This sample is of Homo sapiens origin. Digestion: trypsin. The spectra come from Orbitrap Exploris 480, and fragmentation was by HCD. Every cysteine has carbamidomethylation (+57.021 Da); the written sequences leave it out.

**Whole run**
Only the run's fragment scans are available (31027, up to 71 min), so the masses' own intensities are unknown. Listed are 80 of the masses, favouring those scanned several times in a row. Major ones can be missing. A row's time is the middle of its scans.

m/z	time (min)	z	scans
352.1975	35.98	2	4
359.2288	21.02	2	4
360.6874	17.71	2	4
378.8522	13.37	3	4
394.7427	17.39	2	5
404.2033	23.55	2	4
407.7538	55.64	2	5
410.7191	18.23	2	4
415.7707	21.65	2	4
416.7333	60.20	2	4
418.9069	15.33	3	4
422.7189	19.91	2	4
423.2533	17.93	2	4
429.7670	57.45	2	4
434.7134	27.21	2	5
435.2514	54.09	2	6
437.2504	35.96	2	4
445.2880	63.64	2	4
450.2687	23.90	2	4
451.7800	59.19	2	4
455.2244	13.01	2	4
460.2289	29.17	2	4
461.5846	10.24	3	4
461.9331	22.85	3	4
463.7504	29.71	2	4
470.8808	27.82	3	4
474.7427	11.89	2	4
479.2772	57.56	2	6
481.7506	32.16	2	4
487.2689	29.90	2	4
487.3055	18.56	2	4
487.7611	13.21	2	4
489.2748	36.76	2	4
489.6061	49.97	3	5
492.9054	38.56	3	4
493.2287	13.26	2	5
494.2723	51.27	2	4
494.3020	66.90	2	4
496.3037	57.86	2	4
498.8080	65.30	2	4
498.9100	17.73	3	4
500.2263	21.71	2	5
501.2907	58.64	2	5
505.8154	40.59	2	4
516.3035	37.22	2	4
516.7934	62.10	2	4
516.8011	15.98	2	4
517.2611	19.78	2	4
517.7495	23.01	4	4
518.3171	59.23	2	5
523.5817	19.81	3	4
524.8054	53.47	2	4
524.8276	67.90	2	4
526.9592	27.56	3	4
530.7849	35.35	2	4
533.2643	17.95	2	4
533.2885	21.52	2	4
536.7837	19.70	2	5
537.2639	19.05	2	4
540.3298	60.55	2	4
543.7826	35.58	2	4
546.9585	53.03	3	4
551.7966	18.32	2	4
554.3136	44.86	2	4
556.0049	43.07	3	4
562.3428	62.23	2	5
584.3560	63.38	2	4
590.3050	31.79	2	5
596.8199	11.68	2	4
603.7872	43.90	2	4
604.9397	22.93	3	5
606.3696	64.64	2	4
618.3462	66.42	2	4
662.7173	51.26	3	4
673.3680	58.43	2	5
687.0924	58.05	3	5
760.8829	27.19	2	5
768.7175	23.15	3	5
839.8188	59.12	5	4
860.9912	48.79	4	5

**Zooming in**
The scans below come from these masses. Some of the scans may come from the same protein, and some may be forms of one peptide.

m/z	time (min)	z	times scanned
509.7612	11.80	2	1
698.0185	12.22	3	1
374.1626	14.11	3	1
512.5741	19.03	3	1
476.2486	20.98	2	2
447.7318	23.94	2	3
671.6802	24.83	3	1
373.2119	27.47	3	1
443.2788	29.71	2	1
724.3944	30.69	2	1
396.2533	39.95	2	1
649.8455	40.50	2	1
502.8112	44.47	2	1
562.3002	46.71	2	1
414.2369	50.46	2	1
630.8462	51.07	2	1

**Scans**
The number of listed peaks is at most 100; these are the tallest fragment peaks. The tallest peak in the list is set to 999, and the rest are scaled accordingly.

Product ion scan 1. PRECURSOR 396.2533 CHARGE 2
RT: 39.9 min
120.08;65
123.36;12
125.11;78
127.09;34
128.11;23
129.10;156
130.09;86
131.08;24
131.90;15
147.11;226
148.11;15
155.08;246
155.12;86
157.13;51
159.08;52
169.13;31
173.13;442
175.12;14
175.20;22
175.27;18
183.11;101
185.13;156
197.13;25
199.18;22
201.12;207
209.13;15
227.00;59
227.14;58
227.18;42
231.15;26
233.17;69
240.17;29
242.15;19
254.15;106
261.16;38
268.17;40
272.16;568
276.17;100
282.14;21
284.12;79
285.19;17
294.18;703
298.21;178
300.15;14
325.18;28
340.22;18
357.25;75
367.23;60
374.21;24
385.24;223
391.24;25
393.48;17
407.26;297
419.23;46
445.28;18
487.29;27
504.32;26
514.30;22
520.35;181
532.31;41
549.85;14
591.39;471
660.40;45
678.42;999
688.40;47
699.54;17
Fragment ions: 147.11: y1; 294.18: y2; 407.26: y3; 520.35: y4; 591.39: y5; 678.42: y6; 201.12: b2; 272.16: b3; 385.24: b4; 129.10: y1-H2O; 130.09: y1-NH3; 276.17: y2-H2O; 660.40: y6-H2O; 183.11: b2-H2O; 254.15: b3-H2O; 367.23: b4-H2O; 173.13: a2; 357.25: a4; 131.08: int. SA-CO; 157.13: int. AL-CO; 159.08: int. SA; 185.13: int. AL; 199.18: int. LL-CO; 227.18: int. LL; 233.17: int. LF-CO; 261.16: int. LF; 298.21: int. ALL; 445.28: int. ALLF; 120.08: Imm-F; 148.11: y1 M+1
Best hit: LSALLFK
Estimated confidence: 0.95
Source protein: Nucleosome-remodeling factor subunit BPTF (BPTF, Q12830) (or a close relative)

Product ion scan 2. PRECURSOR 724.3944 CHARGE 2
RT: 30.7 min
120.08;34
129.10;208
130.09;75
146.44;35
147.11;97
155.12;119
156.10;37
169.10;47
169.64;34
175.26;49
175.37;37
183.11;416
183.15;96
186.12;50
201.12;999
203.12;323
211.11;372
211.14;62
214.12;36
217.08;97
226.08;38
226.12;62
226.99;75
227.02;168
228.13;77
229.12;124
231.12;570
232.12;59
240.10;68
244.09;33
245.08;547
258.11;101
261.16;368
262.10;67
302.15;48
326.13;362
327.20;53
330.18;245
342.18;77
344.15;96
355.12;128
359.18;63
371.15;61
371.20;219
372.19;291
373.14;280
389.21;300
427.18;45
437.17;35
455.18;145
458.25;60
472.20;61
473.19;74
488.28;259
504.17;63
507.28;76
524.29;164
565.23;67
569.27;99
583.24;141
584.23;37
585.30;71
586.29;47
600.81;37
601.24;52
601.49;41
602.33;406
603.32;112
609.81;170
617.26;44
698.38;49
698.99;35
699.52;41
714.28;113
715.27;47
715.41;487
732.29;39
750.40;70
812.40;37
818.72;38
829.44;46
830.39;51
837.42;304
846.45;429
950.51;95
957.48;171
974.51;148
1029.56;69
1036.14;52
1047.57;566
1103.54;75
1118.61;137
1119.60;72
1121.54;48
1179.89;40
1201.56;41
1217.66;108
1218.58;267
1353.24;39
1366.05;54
Fragment ions: 147.11: y1; 507.28: y5; 750.40: y8; 837.42: y9; 950.51: y10; 1047.57: y11; 524.29: y11²⁺; 1118.61: y12; 1217.66: y13; 231.12: b2; 330.18: b3; 698.38: b7; 129.10: y1-H2O; 130.09: y1-NH3; 1029.56: y11-H2O; 203.12: a2; 302.15: int. MVA
Best hit: VMVAPISGSVTTGTK
Estimated confidence: 0.99
Source protein: Nucleosome-remodeling factor subunit BPTF (BPTF, Q12830)
Likely also present: EVDEQMLNVQNK/2 at m/z 723.85, with 229.12: b2; 261.16: y2; 344.15: b3; 389.21: y3; 488.28: y4; 601.24: b5; 602.33: y5; 715.41: y6; 732.29: b6; 846.45: y7; 974.51: y8; 1218.58: y10

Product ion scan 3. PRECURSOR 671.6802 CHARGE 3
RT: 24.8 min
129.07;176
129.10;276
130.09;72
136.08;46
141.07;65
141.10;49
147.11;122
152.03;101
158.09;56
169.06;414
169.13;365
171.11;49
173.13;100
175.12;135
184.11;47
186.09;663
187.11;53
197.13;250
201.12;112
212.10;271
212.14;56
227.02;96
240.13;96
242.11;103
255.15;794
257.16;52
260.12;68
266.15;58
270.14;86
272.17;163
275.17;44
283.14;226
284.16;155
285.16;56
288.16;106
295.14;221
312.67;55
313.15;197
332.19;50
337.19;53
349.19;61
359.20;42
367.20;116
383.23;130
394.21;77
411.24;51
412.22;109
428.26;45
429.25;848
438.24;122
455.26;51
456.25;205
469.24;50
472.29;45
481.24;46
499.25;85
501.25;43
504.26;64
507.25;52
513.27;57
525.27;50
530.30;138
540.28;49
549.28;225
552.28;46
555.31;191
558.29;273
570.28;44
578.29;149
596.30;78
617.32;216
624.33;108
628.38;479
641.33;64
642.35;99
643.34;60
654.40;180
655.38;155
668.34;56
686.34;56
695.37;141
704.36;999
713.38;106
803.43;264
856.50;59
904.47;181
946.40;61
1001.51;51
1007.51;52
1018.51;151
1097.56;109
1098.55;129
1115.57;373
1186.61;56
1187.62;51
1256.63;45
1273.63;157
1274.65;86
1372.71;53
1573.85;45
Fragment ions: 147.11: y1; 275.17: y2; 332.19: y3; 429.25: y4; 530.30: y5; 617.32: y6; 704.36: y7; 803.43: y8; 904.47: y9; 1018.51: y10; 1115.57: y11; 558.29: y11²⁺; 1186.61: y12; 1273.63: y13; 1372.71: y14; 186.09: b2; 283.14: b3; 469.24: b5; 570.28: b6; 641.33: b7; 129.10: y1-H2O; 130.09: y1-NH3; 257.16: y2-H2O; 411.24: y4-H2O; 412.22: y4-NH3; 513.27: y5-NH3; 686.34: y7-H2O; 501.25: y10-NH3²⁺; 1097.56: y11-H2O; 1098.55: y11-NH3; 549.28: y11-H2O²⁺; 169.06: b2-NH3; 552.28: b6-H2O; 158.09: a2; 255.15: a3; 169.13: int. PV-CO; 171.11: int. AV; 173.13: int. TV-CO; 184.11: int. PN-CO; 187.11: int. VS; 197.13: int. PV; 201.12: int. TV; 212.10: int. PN; 242.11: int. STA-H2O; 260.12: int. STA; 266.15: int. PVS-H2O; 270.14: int. VST-H2O; 284.16: int. PVS; 288.16: int. VST; 295.14: int. PNT-H2O; 313.15: int. PNT; 456.25: int. PVSTA; 499.25: int. PNTVS; 555.31: int. PVSTAV
Best hit: GQPVSTAVSAPNTVSSTPGQK
Estimated confidence: 0.99
Source protein: Nucleosome-remodeling factor subunit BPTF (BPTF, Q12830)

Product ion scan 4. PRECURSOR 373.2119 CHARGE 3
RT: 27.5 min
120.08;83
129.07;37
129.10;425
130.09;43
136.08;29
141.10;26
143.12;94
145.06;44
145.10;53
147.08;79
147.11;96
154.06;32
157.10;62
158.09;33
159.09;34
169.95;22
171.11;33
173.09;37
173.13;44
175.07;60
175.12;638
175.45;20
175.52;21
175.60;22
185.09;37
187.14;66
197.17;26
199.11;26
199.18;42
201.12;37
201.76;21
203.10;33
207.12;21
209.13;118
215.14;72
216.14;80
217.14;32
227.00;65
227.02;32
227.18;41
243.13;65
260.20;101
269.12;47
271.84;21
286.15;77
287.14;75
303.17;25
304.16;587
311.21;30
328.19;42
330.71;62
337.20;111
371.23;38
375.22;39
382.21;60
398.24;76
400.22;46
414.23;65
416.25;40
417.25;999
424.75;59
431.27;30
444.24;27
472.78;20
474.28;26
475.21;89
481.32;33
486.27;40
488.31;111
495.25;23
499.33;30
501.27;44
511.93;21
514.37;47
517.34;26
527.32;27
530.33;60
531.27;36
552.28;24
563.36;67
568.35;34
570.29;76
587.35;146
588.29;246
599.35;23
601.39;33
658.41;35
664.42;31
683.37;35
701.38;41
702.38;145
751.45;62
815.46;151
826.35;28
Fragment ions: 175.12: y1; 304.16: y2; 417.25: y3; 209.13: y3²⁺; 530.33: y4; 587.35: y5; 702.38: y6; 815.46: y7; 175.07: b2; 303.17: b3; 416.25: b4; 531.27: b5; 588.29: b6; 701.38: b7; 158.09: y1-NH3; 286.15: y2-H2O; 287.14: y2-NH3; 400.22: y3-NH3; 398.24: b4-H2O; 570.29: b6-H2O; 683.37: b7-H2O; 147.08: a2; 143.12: int. GL-CO; 171.11: int. GL; 199.18: int. LL-CO; 215.14: int. LE-CO; 216.14: int. SK; 227.18: int. LL; 243.13: int. LE; 414.23: int. KLDG; 444.24: int. SKLD
Best hit: SSKLDGLLER
Estimated confidence: 0.99
Source protein: Nucleosome-remodeling factor subunit BPTF (BPTF, Q12830)

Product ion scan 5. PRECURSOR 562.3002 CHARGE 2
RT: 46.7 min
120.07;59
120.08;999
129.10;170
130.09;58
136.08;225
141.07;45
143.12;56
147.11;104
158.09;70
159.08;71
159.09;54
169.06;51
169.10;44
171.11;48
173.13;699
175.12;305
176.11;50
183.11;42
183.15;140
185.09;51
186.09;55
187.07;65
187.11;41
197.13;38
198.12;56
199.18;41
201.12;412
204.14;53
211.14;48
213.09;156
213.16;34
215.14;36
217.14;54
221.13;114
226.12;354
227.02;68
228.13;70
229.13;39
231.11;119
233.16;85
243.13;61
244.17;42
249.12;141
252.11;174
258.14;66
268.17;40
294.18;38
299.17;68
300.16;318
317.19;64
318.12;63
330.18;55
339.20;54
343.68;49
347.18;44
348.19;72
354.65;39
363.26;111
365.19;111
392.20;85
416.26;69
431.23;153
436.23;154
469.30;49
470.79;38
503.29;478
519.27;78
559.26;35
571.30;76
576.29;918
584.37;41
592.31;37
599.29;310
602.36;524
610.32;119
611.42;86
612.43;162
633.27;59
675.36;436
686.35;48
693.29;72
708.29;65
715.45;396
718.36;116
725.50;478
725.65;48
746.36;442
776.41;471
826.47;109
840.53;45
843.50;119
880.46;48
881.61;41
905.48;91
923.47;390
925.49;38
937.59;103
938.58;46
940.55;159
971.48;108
Fragment ions: 175.12: y1; 519.27: y4; 576.29: y5; 675.36: y6; 776.41: y7; 923.47: y8; 201.12: b2; 348.19: b3; 158.09: y1-NH3; 318.12: y2-NH3; 559.26: y5-NH3; 183.11: b2-H2O; 330.18: b3-H2O; 431.23: b4-H2O; 173.13: a2; 228.13: int. VGA; 258.14: int. TVG; 120.08: Imm-F
Best hit: SLFTVGALCR
Estimated confidence: 0.99
Source protein: Nipped-B-like protein (NIPBL, Q6KC79)

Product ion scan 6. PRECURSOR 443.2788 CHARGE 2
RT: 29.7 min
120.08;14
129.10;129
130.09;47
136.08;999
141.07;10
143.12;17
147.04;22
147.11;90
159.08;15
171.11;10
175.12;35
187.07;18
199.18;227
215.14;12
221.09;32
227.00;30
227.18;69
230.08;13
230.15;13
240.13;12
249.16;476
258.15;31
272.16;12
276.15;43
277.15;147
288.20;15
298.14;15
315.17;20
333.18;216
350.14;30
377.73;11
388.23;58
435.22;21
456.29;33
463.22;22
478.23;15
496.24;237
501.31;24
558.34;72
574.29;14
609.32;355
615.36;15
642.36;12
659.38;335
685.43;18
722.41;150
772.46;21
Fragment ions: 175.12: y1; 388.23: y4; 501.31: y5; 558.34: y6; 659.38: y7; 772.46: y8; 227.18: b2; 642.36: y7-NH3; 377.73: y8-H2O²⁺; 199.18: a2; 272.16: int. ITG
Best hit: LITGLGVGR
Estimated confidence: 0.95
Source protein: Myb-binding protein 1A (MYBBP1A, Q9BQG0)

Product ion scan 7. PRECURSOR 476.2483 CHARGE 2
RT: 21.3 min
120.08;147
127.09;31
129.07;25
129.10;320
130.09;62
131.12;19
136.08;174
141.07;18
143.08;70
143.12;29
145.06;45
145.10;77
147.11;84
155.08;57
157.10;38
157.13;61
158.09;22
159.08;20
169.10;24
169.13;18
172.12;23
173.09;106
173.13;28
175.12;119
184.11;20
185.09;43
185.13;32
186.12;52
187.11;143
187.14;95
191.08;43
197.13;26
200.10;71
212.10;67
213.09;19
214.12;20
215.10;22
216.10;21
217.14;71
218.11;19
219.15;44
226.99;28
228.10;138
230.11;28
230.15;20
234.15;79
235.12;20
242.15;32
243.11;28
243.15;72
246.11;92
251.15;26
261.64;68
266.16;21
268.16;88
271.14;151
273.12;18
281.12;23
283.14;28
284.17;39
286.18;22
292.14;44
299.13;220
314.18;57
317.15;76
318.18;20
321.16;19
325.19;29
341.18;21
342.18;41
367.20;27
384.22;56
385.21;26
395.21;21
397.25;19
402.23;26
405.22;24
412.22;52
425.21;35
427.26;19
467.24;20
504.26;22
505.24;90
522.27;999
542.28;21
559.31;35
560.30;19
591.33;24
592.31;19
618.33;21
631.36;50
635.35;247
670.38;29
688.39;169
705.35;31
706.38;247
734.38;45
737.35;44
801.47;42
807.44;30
Fragment ions: 175.12: y1; 425.21: y3; 522.27: y4; 261.64: y4²⁺; 635.35: y5; 318.18: y5²⁺; 706.38: y6; 807.44: y7; 145.06: b2; 246.11: b3; 317.15: b4; 158.09: y1-NH3; 321.16: y2-NH3; 504.26: y4-H2O; 505.24: y4-NH3; 618.33: y5-NH3; 395.21: y7-H2O²⁺; 228.10: b3-H2O; 299.13: b4-H2O; 412.22: b5-H2O; 218.11: a3; 467.24: precursor-H2O²⁺; 141.07: int. GT-H2O; 145.10: int. TA-CO; 155.08: int. TA-H2O; 157.10: int. PS-CO; 157.13: int. AL-CO; 159.08: int. GT; 173.09: int. TA; 185.09: int. PS; 185.13: int. AL; 212.10: int. GTA-H2O; 230.11: int. GTA; 268.16: int. TAL-H2O; 286.18: int. TAL; 136.08: Imm-Y
Best hit: SGTALPSYR
Estimated confidence: 0.99
Source protein: Nucleosome-remodeling factor subunit BPTF (BPTF, Q12830)

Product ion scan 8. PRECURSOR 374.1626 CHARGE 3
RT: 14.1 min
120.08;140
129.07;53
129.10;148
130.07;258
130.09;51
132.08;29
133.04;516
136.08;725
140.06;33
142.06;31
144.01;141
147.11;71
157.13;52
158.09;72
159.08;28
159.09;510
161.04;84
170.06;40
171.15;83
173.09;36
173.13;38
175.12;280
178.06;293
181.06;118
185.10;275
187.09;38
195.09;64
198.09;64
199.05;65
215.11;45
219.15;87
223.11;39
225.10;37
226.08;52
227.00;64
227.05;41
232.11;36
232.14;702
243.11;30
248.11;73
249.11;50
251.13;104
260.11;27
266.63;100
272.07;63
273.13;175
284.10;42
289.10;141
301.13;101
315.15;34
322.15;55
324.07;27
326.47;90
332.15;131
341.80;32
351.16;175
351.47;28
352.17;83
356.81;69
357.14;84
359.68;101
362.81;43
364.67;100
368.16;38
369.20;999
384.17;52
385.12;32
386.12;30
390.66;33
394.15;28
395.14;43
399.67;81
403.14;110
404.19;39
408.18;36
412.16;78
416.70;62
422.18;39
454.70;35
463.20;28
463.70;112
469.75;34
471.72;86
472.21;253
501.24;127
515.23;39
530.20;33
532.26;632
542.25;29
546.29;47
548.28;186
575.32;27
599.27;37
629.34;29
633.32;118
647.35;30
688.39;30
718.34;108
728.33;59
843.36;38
Fragment ions: 175.12: y1; 232.14: y2; 369.20: y3; 185.10: y3²⁺; 532.26: y4; 266.63: y4²⁺; 718.34: y5; 359.68: y5²⁺; 416.70: y6²⁺; 289.10: b2; 403.14: b3; 158.09: y1-NH3; 215.11: y2-NH3; 352.17: y3-NH3; 515.23: y4-NH3; 351.16: y5-NH3²⁺; 408.18: y6-NH3²⁺; 472.21: y7-NH3²⁺; 272.07: b2-NH3; 386.12: b3-NH3; 133.04: a1; 368.16: precursor-H2O³⁺; 195.09: int. HG; 243.11: int. QN; 273.13: int. NW-CO; 301.13: int. NW; 136.08: Imm-Y; 159.09: Imm-W
Best hit: CQNWYHGR
Estimated confidence: 0.99
Source protein: Nucleosome-remodeling factor subunit BPTF (BPTF, Q12830)

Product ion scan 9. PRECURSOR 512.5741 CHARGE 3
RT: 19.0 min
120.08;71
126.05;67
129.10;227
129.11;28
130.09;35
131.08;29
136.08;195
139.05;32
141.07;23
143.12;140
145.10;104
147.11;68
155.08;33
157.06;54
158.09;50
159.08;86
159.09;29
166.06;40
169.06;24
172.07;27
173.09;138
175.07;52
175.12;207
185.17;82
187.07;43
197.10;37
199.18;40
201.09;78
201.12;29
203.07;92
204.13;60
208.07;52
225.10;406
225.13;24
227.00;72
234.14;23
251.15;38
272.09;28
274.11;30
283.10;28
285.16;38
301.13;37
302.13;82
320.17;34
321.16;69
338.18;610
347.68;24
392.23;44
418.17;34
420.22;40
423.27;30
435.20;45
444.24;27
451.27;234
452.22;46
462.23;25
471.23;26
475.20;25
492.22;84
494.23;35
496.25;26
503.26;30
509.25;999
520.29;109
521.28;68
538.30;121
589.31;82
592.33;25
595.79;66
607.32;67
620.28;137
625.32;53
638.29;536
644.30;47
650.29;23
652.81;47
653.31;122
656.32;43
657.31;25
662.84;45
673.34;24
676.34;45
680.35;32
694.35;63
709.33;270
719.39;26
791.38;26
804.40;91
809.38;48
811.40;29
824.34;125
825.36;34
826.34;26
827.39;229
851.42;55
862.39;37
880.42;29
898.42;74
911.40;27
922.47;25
Fragment ions: 175.12: y1; 452.22: y3; 509.25: y4; 638.29: y5; 709.33: y6; 225.10: b2; 338.18: b3; 451.27: b4; 538.30: b5; 827.39: b8; 898.42: b9; 158.09: y1-NH3; 321.16: y2-NH3; 435.20: y3-NH3; 492.22: y4-NH3; 620.28: y5-H2O; 320.17: b3-H2O; 520.29: b5-H2O; 607.32: b6-H2O; 694.35: b7-H2O; 347.68: b7-H2O²⁺; 809.38: b8-H2O; 880.42: b9-H2O; 197.10: a2; 423.27: a4; 157.06: int. SS-H2O; 159.08: int. DA-CO; 172.07: int. GN; 173.09: int. AE-CO; 175.07: int. SS; 187.07: int. DA; 201.09: int. AE; 201.12: int. LS; 203.07: int. SD; 251.15: int. HL; 274.11: int. SDA; 129.11: Imm-R; 136.08: Imm-Y
Best hit: SHLLSSSDAEGNYR
Estimated confidence: 0.99
Source protein: Nucleosome-remodeling factor subunit BPTF (BPTF, Q12830)

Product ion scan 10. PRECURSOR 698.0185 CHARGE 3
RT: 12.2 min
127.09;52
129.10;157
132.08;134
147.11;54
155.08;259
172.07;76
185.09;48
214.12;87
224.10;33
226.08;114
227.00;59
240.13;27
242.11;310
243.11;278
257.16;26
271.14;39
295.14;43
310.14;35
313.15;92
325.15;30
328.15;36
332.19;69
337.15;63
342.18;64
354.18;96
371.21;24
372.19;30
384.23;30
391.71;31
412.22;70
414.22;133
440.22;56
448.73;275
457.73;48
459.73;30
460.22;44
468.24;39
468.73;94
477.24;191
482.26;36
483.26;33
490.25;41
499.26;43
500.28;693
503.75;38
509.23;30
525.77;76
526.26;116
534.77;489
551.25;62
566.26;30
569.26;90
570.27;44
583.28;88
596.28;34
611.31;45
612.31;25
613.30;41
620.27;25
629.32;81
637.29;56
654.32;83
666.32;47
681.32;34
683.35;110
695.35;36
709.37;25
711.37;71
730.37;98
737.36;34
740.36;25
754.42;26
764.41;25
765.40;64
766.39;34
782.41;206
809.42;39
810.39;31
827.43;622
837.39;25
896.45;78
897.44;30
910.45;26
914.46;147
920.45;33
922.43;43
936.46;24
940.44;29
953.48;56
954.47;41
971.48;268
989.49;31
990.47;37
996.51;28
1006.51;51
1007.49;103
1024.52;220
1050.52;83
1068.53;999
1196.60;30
Fragment ions: 147.11: y1; 332.19: y3; 500.28: y5; 629.32: y6; 730.37: y7; 827.43: y8; 414.22: y8²⁺; 914.46: y9; 457.73: y9²⁺; 971.48: y10; 1068.53: y11; 534.77: y11²⁺; 1196.60: y13; 243.11: b2; 371.21: b3; 683.35: b6; 342.18: b6²⁺; 782.41: b7; 391.71: b7²⁺; 896.45: b8; 448.73: b8²⁺; 953.48: b9; 477.24: b9²⁺; 1024.52: b10; 129.10: y1-H2O; 257.16: y2-H2O; 483.26: y5-NH3; 611.31: y6-H2O; 809.42: y8-H2O; 810.39: y8-NH3; 1050.52: y11-H2O; 525.77: y11-H2O²⁺; 226.08: b2-NH3; 354.18: b3-NH3; 666.32: b6-NH3; 764.41: b7-H2O; 440.22: b8-NH3²⁺; 936.46: b9-NH3; 468.24: b9-H2O²⁺; 468.73: b9-NH3²⁺; 1006.51: b10-H2O; 1007.49: b10-NH3; 503.75: b10-H2O²⁺; 754.42: a7; 996.51: a10; 127.09: int. PG-CO; 155.08: int. PG; 172.07: int. NG; 185.09: int. PS; 214.12: int. VN; 224.10: int. PGS-H2O; 242.11: int. PGS; 271.14: int. VNG; 295.14: int. PSQ-H2O; 310.14: int. PTE-H2O; 313.15: int. PSQ; 328.15: int. PTE; 412.22: int. PSQV; 526.26: int. PSQVN; 569.26: int. PGSPTE; 583.28: int. PSQVNG
Best hit: NQKPSQVNGAPGSPTEPAGQK
Estimated confidence: 0.99
Source protein: Myb-binding protein 1A (MYBBP1A, Q9BQG0)

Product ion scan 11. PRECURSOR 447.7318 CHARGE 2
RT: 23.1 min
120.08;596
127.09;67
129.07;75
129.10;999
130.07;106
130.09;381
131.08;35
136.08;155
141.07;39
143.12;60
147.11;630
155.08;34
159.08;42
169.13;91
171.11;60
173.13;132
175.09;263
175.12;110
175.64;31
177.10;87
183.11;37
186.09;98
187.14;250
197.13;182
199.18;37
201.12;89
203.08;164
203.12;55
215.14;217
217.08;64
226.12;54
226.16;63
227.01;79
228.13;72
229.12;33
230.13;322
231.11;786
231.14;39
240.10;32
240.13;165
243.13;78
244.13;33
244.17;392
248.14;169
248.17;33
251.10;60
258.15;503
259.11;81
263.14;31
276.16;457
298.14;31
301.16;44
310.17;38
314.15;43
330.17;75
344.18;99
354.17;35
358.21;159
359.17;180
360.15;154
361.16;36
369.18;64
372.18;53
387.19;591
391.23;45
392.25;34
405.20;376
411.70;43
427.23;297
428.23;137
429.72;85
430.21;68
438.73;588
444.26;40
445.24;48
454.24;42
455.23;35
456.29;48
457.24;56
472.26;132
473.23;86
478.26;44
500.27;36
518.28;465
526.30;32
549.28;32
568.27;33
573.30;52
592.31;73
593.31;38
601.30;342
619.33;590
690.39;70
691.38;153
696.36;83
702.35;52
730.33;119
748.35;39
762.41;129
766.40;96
Fragment ions: 147.11: y1; 276.16: y2; 405.20: y3; 518.28: y4; 619.33: y5; 310.17: y5²⁺; 766.40: y6; 748.35: b6; 129.10: y1-H2O; 130.09: y1-NH3; 258.15: y2-H2O; 387.19: y3-H2O; 500.27: y4-H2O; 259.11: b2-NH3; 359.17: b3-H2O; 472.26: b4-H2O; 473.23: b4-NH3; 601.30: b5-H2O; 730.33: b6-H2O; 248.14: a2; 438.73: precursor-H2O²⁺; 187.14: int. TL-CO; 197.13: int. TL-H2O; 215.14: int. TL; 243.13: int. LE; 344.18: int. TLE; 120.08: Imm-F
Best hit: QFTLEEK
Estimated confidence: 0.99
Source protein: Nucleosome-remodeling factor subunit BPTF (BPTF, Q12830)

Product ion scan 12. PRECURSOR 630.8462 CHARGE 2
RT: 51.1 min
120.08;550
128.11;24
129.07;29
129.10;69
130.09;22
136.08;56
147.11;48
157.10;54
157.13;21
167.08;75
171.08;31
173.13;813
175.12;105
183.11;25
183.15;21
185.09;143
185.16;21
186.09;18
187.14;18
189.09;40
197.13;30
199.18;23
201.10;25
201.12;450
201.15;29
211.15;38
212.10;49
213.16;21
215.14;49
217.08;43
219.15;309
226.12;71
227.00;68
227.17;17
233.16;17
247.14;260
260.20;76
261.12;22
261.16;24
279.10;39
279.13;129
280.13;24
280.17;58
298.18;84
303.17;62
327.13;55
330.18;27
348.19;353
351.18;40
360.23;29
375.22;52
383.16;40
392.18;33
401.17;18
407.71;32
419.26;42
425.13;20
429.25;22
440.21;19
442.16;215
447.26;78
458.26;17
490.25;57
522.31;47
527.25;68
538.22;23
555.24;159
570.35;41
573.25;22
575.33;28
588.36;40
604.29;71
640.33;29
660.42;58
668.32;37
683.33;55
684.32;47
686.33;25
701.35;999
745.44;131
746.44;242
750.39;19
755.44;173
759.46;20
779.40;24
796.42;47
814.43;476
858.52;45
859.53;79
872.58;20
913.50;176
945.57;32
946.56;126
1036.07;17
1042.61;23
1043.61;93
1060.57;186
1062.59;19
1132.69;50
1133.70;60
Fragment ions: 147.11: y1; 260.20: y2; 375.22: y3; 490.25: y4; 604.29: y5; 701.35: y6; 351.18: y6²⁺; 814.43: y7; 407.71: y7²⁺; 913.50: y8; 1060.57: y9; 201.12: b2; 348.19: b3; 447.26: b4; 129.10: y1-H2O; 130.09: y1-NH3; 683.33: y6-H2O; 684.32: y6-NH3; 796.42: y7-H2O; 183.11: b2-H2O; 330.18: b3-H2O; 429.25: b4-H2O; 173.13: a2; 419.26: a4; 183.15: int. LP-CO; 185.16: int. VL-CO; 211.15: int. LP; 212.10: int. PN; 213.16: int. VL; 219.15: int. FV-CO; 233.16: int. IF-CO; 247.14: int. FV; 261.16: int. IF; 327.13: int. PND; 360.23: int. IFV; 442.16: int. PNDD; 555.24: int. PNDDL; 120.08: Imm-F
Best hit: SIFVLPNDDLK
Estimated confidence: 0.99
Source protein: Nucleosome-remodeling factor subunit BPTF (BPTF, Q12830)

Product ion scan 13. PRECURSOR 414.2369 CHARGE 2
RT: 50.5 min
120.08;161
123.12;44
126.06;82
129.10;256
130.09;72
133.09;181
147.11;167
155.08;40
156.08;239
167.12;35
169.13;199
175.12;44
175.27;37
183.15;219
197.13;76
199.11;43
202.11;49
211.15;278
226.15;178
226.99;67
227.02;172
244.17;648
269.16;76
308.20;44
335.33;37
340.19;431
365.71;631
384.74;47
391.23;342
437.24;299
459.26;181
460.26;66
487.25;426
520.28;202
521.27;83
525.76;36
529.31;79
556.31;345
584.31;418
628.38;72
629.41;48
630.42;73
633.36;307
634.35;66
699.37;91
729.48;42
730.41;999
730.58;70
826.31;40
Fragment ions: 147.11: y1; 244.17: y2; 391.23: y3; 520.28: y4; 633.36: y5; 730.41: y6; 365.71: y6²⁺; 308.20: b3; 437.24: b4; 584.31: b5; 129.10: y1-H2O; 130.09: y1-NH3; 226.15: y2-H2O; 167.12: a2; 556.31: a5; 183.15: int. PL-CO; 211.15: int. PL; 340.19: int. PLE; 487.25: int. PLEF; 120.08: Imm-F
Best hit: PPLEFPK
Estimated confidence: 0.99
Source protein: Nucleosome-remodeling factor subunit BPTF (BPTF, Q12830)

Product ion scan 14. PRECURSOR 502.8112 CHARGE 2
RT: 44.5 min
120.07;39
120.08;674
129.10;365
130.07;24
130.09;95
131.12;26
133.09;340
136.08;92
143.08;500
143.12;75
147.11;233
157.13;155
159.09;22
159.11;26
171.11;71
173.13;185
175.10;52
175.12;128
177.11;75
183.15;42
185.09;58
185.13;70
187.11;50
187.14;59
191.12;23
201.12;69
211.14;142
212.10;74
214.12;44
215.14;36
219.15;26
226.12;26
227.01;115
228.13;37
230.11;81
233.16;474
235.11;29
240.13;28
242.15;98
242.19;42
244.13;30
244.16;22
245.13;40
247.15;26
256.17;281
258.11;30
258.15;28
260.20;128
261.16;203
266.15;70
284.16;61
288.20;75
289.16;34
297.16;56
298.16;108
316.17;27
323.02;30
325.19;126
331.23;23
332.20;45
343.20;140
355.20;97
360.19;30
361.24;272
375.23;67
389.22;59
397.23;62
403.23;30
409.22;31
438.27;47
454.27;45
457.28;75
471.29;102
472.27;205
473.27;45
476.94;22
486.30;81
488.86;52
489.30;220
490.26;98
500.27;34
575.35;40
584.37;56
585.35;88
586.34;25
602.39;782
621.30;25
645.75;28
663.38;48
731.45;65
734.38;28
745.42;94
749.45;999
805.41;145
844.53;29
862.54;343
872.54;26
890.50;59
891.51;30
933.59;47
Fragment ions: 147.11: y1; 260.20: y2; 361.24: y3; 489.30: y4; 602.39: y5; 749.45: y6; 375.23: y6²⁺; 862.54: y7; 143.08: b2; 256.17: b3; 403.23: b4; 745.42: b7; 129.10: y1-H2O; 130.09: y1-NH3; 242.19: y2-H2O; 471.29: y4-H2O; 472.27: y4-NH3; 584.37: y5-H2O; 731.45: y6-H2O; 844.53: y7-H2O; 157.13: int. AL-CO; 185.13: int. AL; 212.10: int. QT-H2O; 230.11: int. QT; 233.16: int. LF-CO; 242.15: int. LQ; 261.16: int. LF; 325.19: int. LQT-H2O; 332.20: int. ALF; 343.20: int. LQT; 389.22: int. FLQ; 120.08: Imm-F
Best hit: AALFLQTLK
Estimated confidence: 0.99
Source protein: Splicing factor, suppressor of white-apricot homolog (SFSWAP, Q12872)

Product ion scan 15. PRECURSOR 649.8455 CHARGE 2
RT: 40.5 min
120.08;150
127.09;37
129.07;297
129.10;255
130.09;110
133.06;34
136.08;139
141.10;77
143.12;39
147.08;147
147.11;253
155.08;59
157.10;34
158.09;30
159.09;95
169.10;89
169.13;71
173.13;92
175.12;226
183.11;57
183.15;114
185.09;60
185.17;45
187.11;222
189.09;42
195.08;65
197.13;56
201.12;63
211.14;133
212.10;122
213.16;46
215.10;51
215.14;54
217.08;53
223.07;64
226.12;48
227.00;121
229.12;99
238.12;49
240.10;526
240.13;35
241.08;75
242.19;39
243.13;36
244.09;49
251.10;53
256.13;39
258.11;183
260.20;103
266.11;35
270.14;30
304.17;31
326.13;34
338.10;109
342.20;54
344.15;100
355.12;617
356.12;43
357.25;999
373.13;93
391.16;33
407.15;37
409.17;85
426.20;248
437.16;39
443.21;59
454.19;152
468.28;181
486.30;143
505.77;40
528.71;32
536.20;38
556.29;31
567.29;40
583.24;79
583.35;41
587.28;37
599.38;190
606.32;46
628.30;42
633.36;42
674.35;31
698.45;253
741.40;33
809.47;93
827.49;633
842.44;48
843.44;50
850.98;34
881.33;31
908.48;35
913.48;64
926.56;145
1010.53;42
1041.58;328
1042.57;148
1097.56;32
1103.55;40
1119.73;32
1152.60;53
Fragment ions: 147.11: y1; 260.20: y2; 357.25: y3; 486.30: y4; 599.38: y5; 698.45: y6; 827.49: y7; 926.56: y8; 1041.58: y9; 258.11: b2; 373.13: b3; 129.10: y1-H2O; 130.09: y1-NH3; 242.19: y2-H2O; 468.28: y4-H2O; 809.47: y7-H2O; 240.10: b2-H2O; 241.08: b2-NH3; 355.12: b3-H2O; 454.19: b4-H2O; 583.24: b5-H2O; 183.15: int. PL-CO; 185.17: int. VL-CO; 187.11: int. DV-CO; 201.12: int. VE-CO; 211.14: int. PL; 213.16: int. VL; 215.10: int. DV; 215.14: int. LE-CO; 229.12: int. VE; 243.13: int. LE; 244.09: int. QD; 342.20: int. EVL; 344.15: int. DVE
Best hit: EQDVEVLEPLK
Estimated confidence: 0.99
Source protein: Nucleosome-remodeling factor subunit BPTF (BPTF, Q12830)

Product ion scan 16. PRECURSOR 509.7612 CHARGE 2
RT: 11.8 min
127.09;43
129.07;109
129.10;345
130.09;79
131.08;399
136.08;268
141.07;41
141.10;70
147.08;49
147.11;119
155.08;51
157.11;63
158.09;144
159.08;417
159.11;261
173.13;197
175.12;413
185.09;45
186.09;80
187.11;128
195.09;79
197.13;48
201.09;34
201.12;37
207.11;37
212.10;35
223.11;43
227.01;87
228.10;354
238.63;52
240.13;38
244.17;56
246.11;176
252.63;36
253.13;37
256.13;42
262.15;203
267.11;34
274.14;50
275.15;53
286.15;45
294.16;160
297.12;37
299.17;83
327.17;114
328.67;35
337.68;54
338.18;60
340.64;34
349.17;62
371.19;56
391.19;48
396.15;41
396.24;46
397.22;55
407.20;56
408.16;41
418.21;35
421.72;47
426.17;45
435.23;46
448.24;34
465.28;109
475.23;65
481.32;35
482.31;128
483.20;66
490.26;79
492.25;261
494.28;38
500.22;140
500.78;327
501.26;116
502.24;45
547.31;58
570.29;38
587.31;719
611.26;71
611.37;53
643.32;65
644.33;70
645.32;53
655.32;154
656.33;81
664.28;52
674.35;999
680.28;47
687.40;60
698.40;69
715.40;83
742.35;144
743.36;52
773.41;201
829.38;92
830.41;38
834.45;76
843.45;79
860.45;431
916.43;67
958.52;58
Fragment ions: 175.12: y1; 262.15: y2; 391.19: y3; 490.26: y4; 587.31: y5; 294.16: y5²⁺; 674.35: y6; 337.68: y6²⁺; 773.41: y7; 860.45: y8; 159.08: b2; 246.11: b3; 157.11: y1-H2O; 158.09: y1-NH3; 570.29: y5-NH3; 656.33: y6-H2O; 328.67: y6-H2O²⁺; 421.72: y8-H2O²⁺; 141.07: b2-H2O; 228.10: b3-H2O; 327.17: b4-H2O; 131.08: a2; 159.11: int. SV-CO; 185.09: int. SP; 187.11: int. SV; 197.13: int. PV; 256.13: int. SVS-H2O; 274.14: int. SVS; 371.19: int. SVSP
Best hit: SASVSPVESR
Estimated confidence: 0.99
Source protein: Splicing factor, suppressor of white-apricot homolog (SFSWAP, Q12872)

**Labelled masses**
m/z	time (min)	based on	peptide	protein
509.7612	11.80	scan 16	SASVSPVESR	SFSWAP
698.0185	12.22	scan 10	NQKPSQVNGAPGSPTEPAGQK	MYBBP1A
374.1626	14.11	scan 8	CQNWYHGR	BPTF
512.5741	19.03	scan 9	SHLLSSSDAEGNYR	BPTF
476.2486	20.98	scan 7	SGTALPSYR	BPTF
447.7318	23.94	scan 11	QFTLEEK	BPTF
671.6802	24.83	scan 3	GQPVSTAVSAPNTVSSTPGQK	BPTF
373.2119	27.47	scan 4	SSKLDGLLER	BPTF
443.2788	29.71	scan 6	LITGLGVGR	MYBBP1A
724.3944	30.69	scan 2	VMVAPISGSVTTGTK	BPTF
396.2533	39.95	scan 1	LSALLFK	BPTF (or a close relative)
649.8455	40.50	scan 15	EQDVEVLEPLK	BPTF
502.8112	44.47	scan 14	AALFLQTLK	SFSWAP
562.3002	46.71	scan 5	SLFTVGALCR	NIPBL
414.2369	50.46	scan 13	PPLEFPK	BPTF
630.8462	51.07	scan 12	SIFVLPNDDLK	BPTF

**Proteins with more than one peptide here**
- Scans 1, 2, 3, 4, 7, 8, 9, 11, 12, 13 and 15: 11 peptides of Nucleosome-remodeling factor subunit BPTF (BPTF, Q12830). These scans cover residues 225-231, 1183-1192, 1196-1202, 1449-1459, 1611-1624, 1827-1835, 1845-1855, 2075-2089, 2225-2245, 2737-2743 and 2888-2895 of its 3046 residues. 1 of the peptides could also come from a close relative.
- Scans 6 and 10: 2 peptides of Myb-binding protein 1A (MYBBP1A, Q9BQG0). These scans cover residues 77-85 and 1255-1275 of its 1328 residues.
- Scans 14 and 16: 2 peptides of Splicing factor, suppressor of white-apricot homolog (SFSWAP, Q12872). These scans cover residues 687-695 and 889-898 of its 951 residues.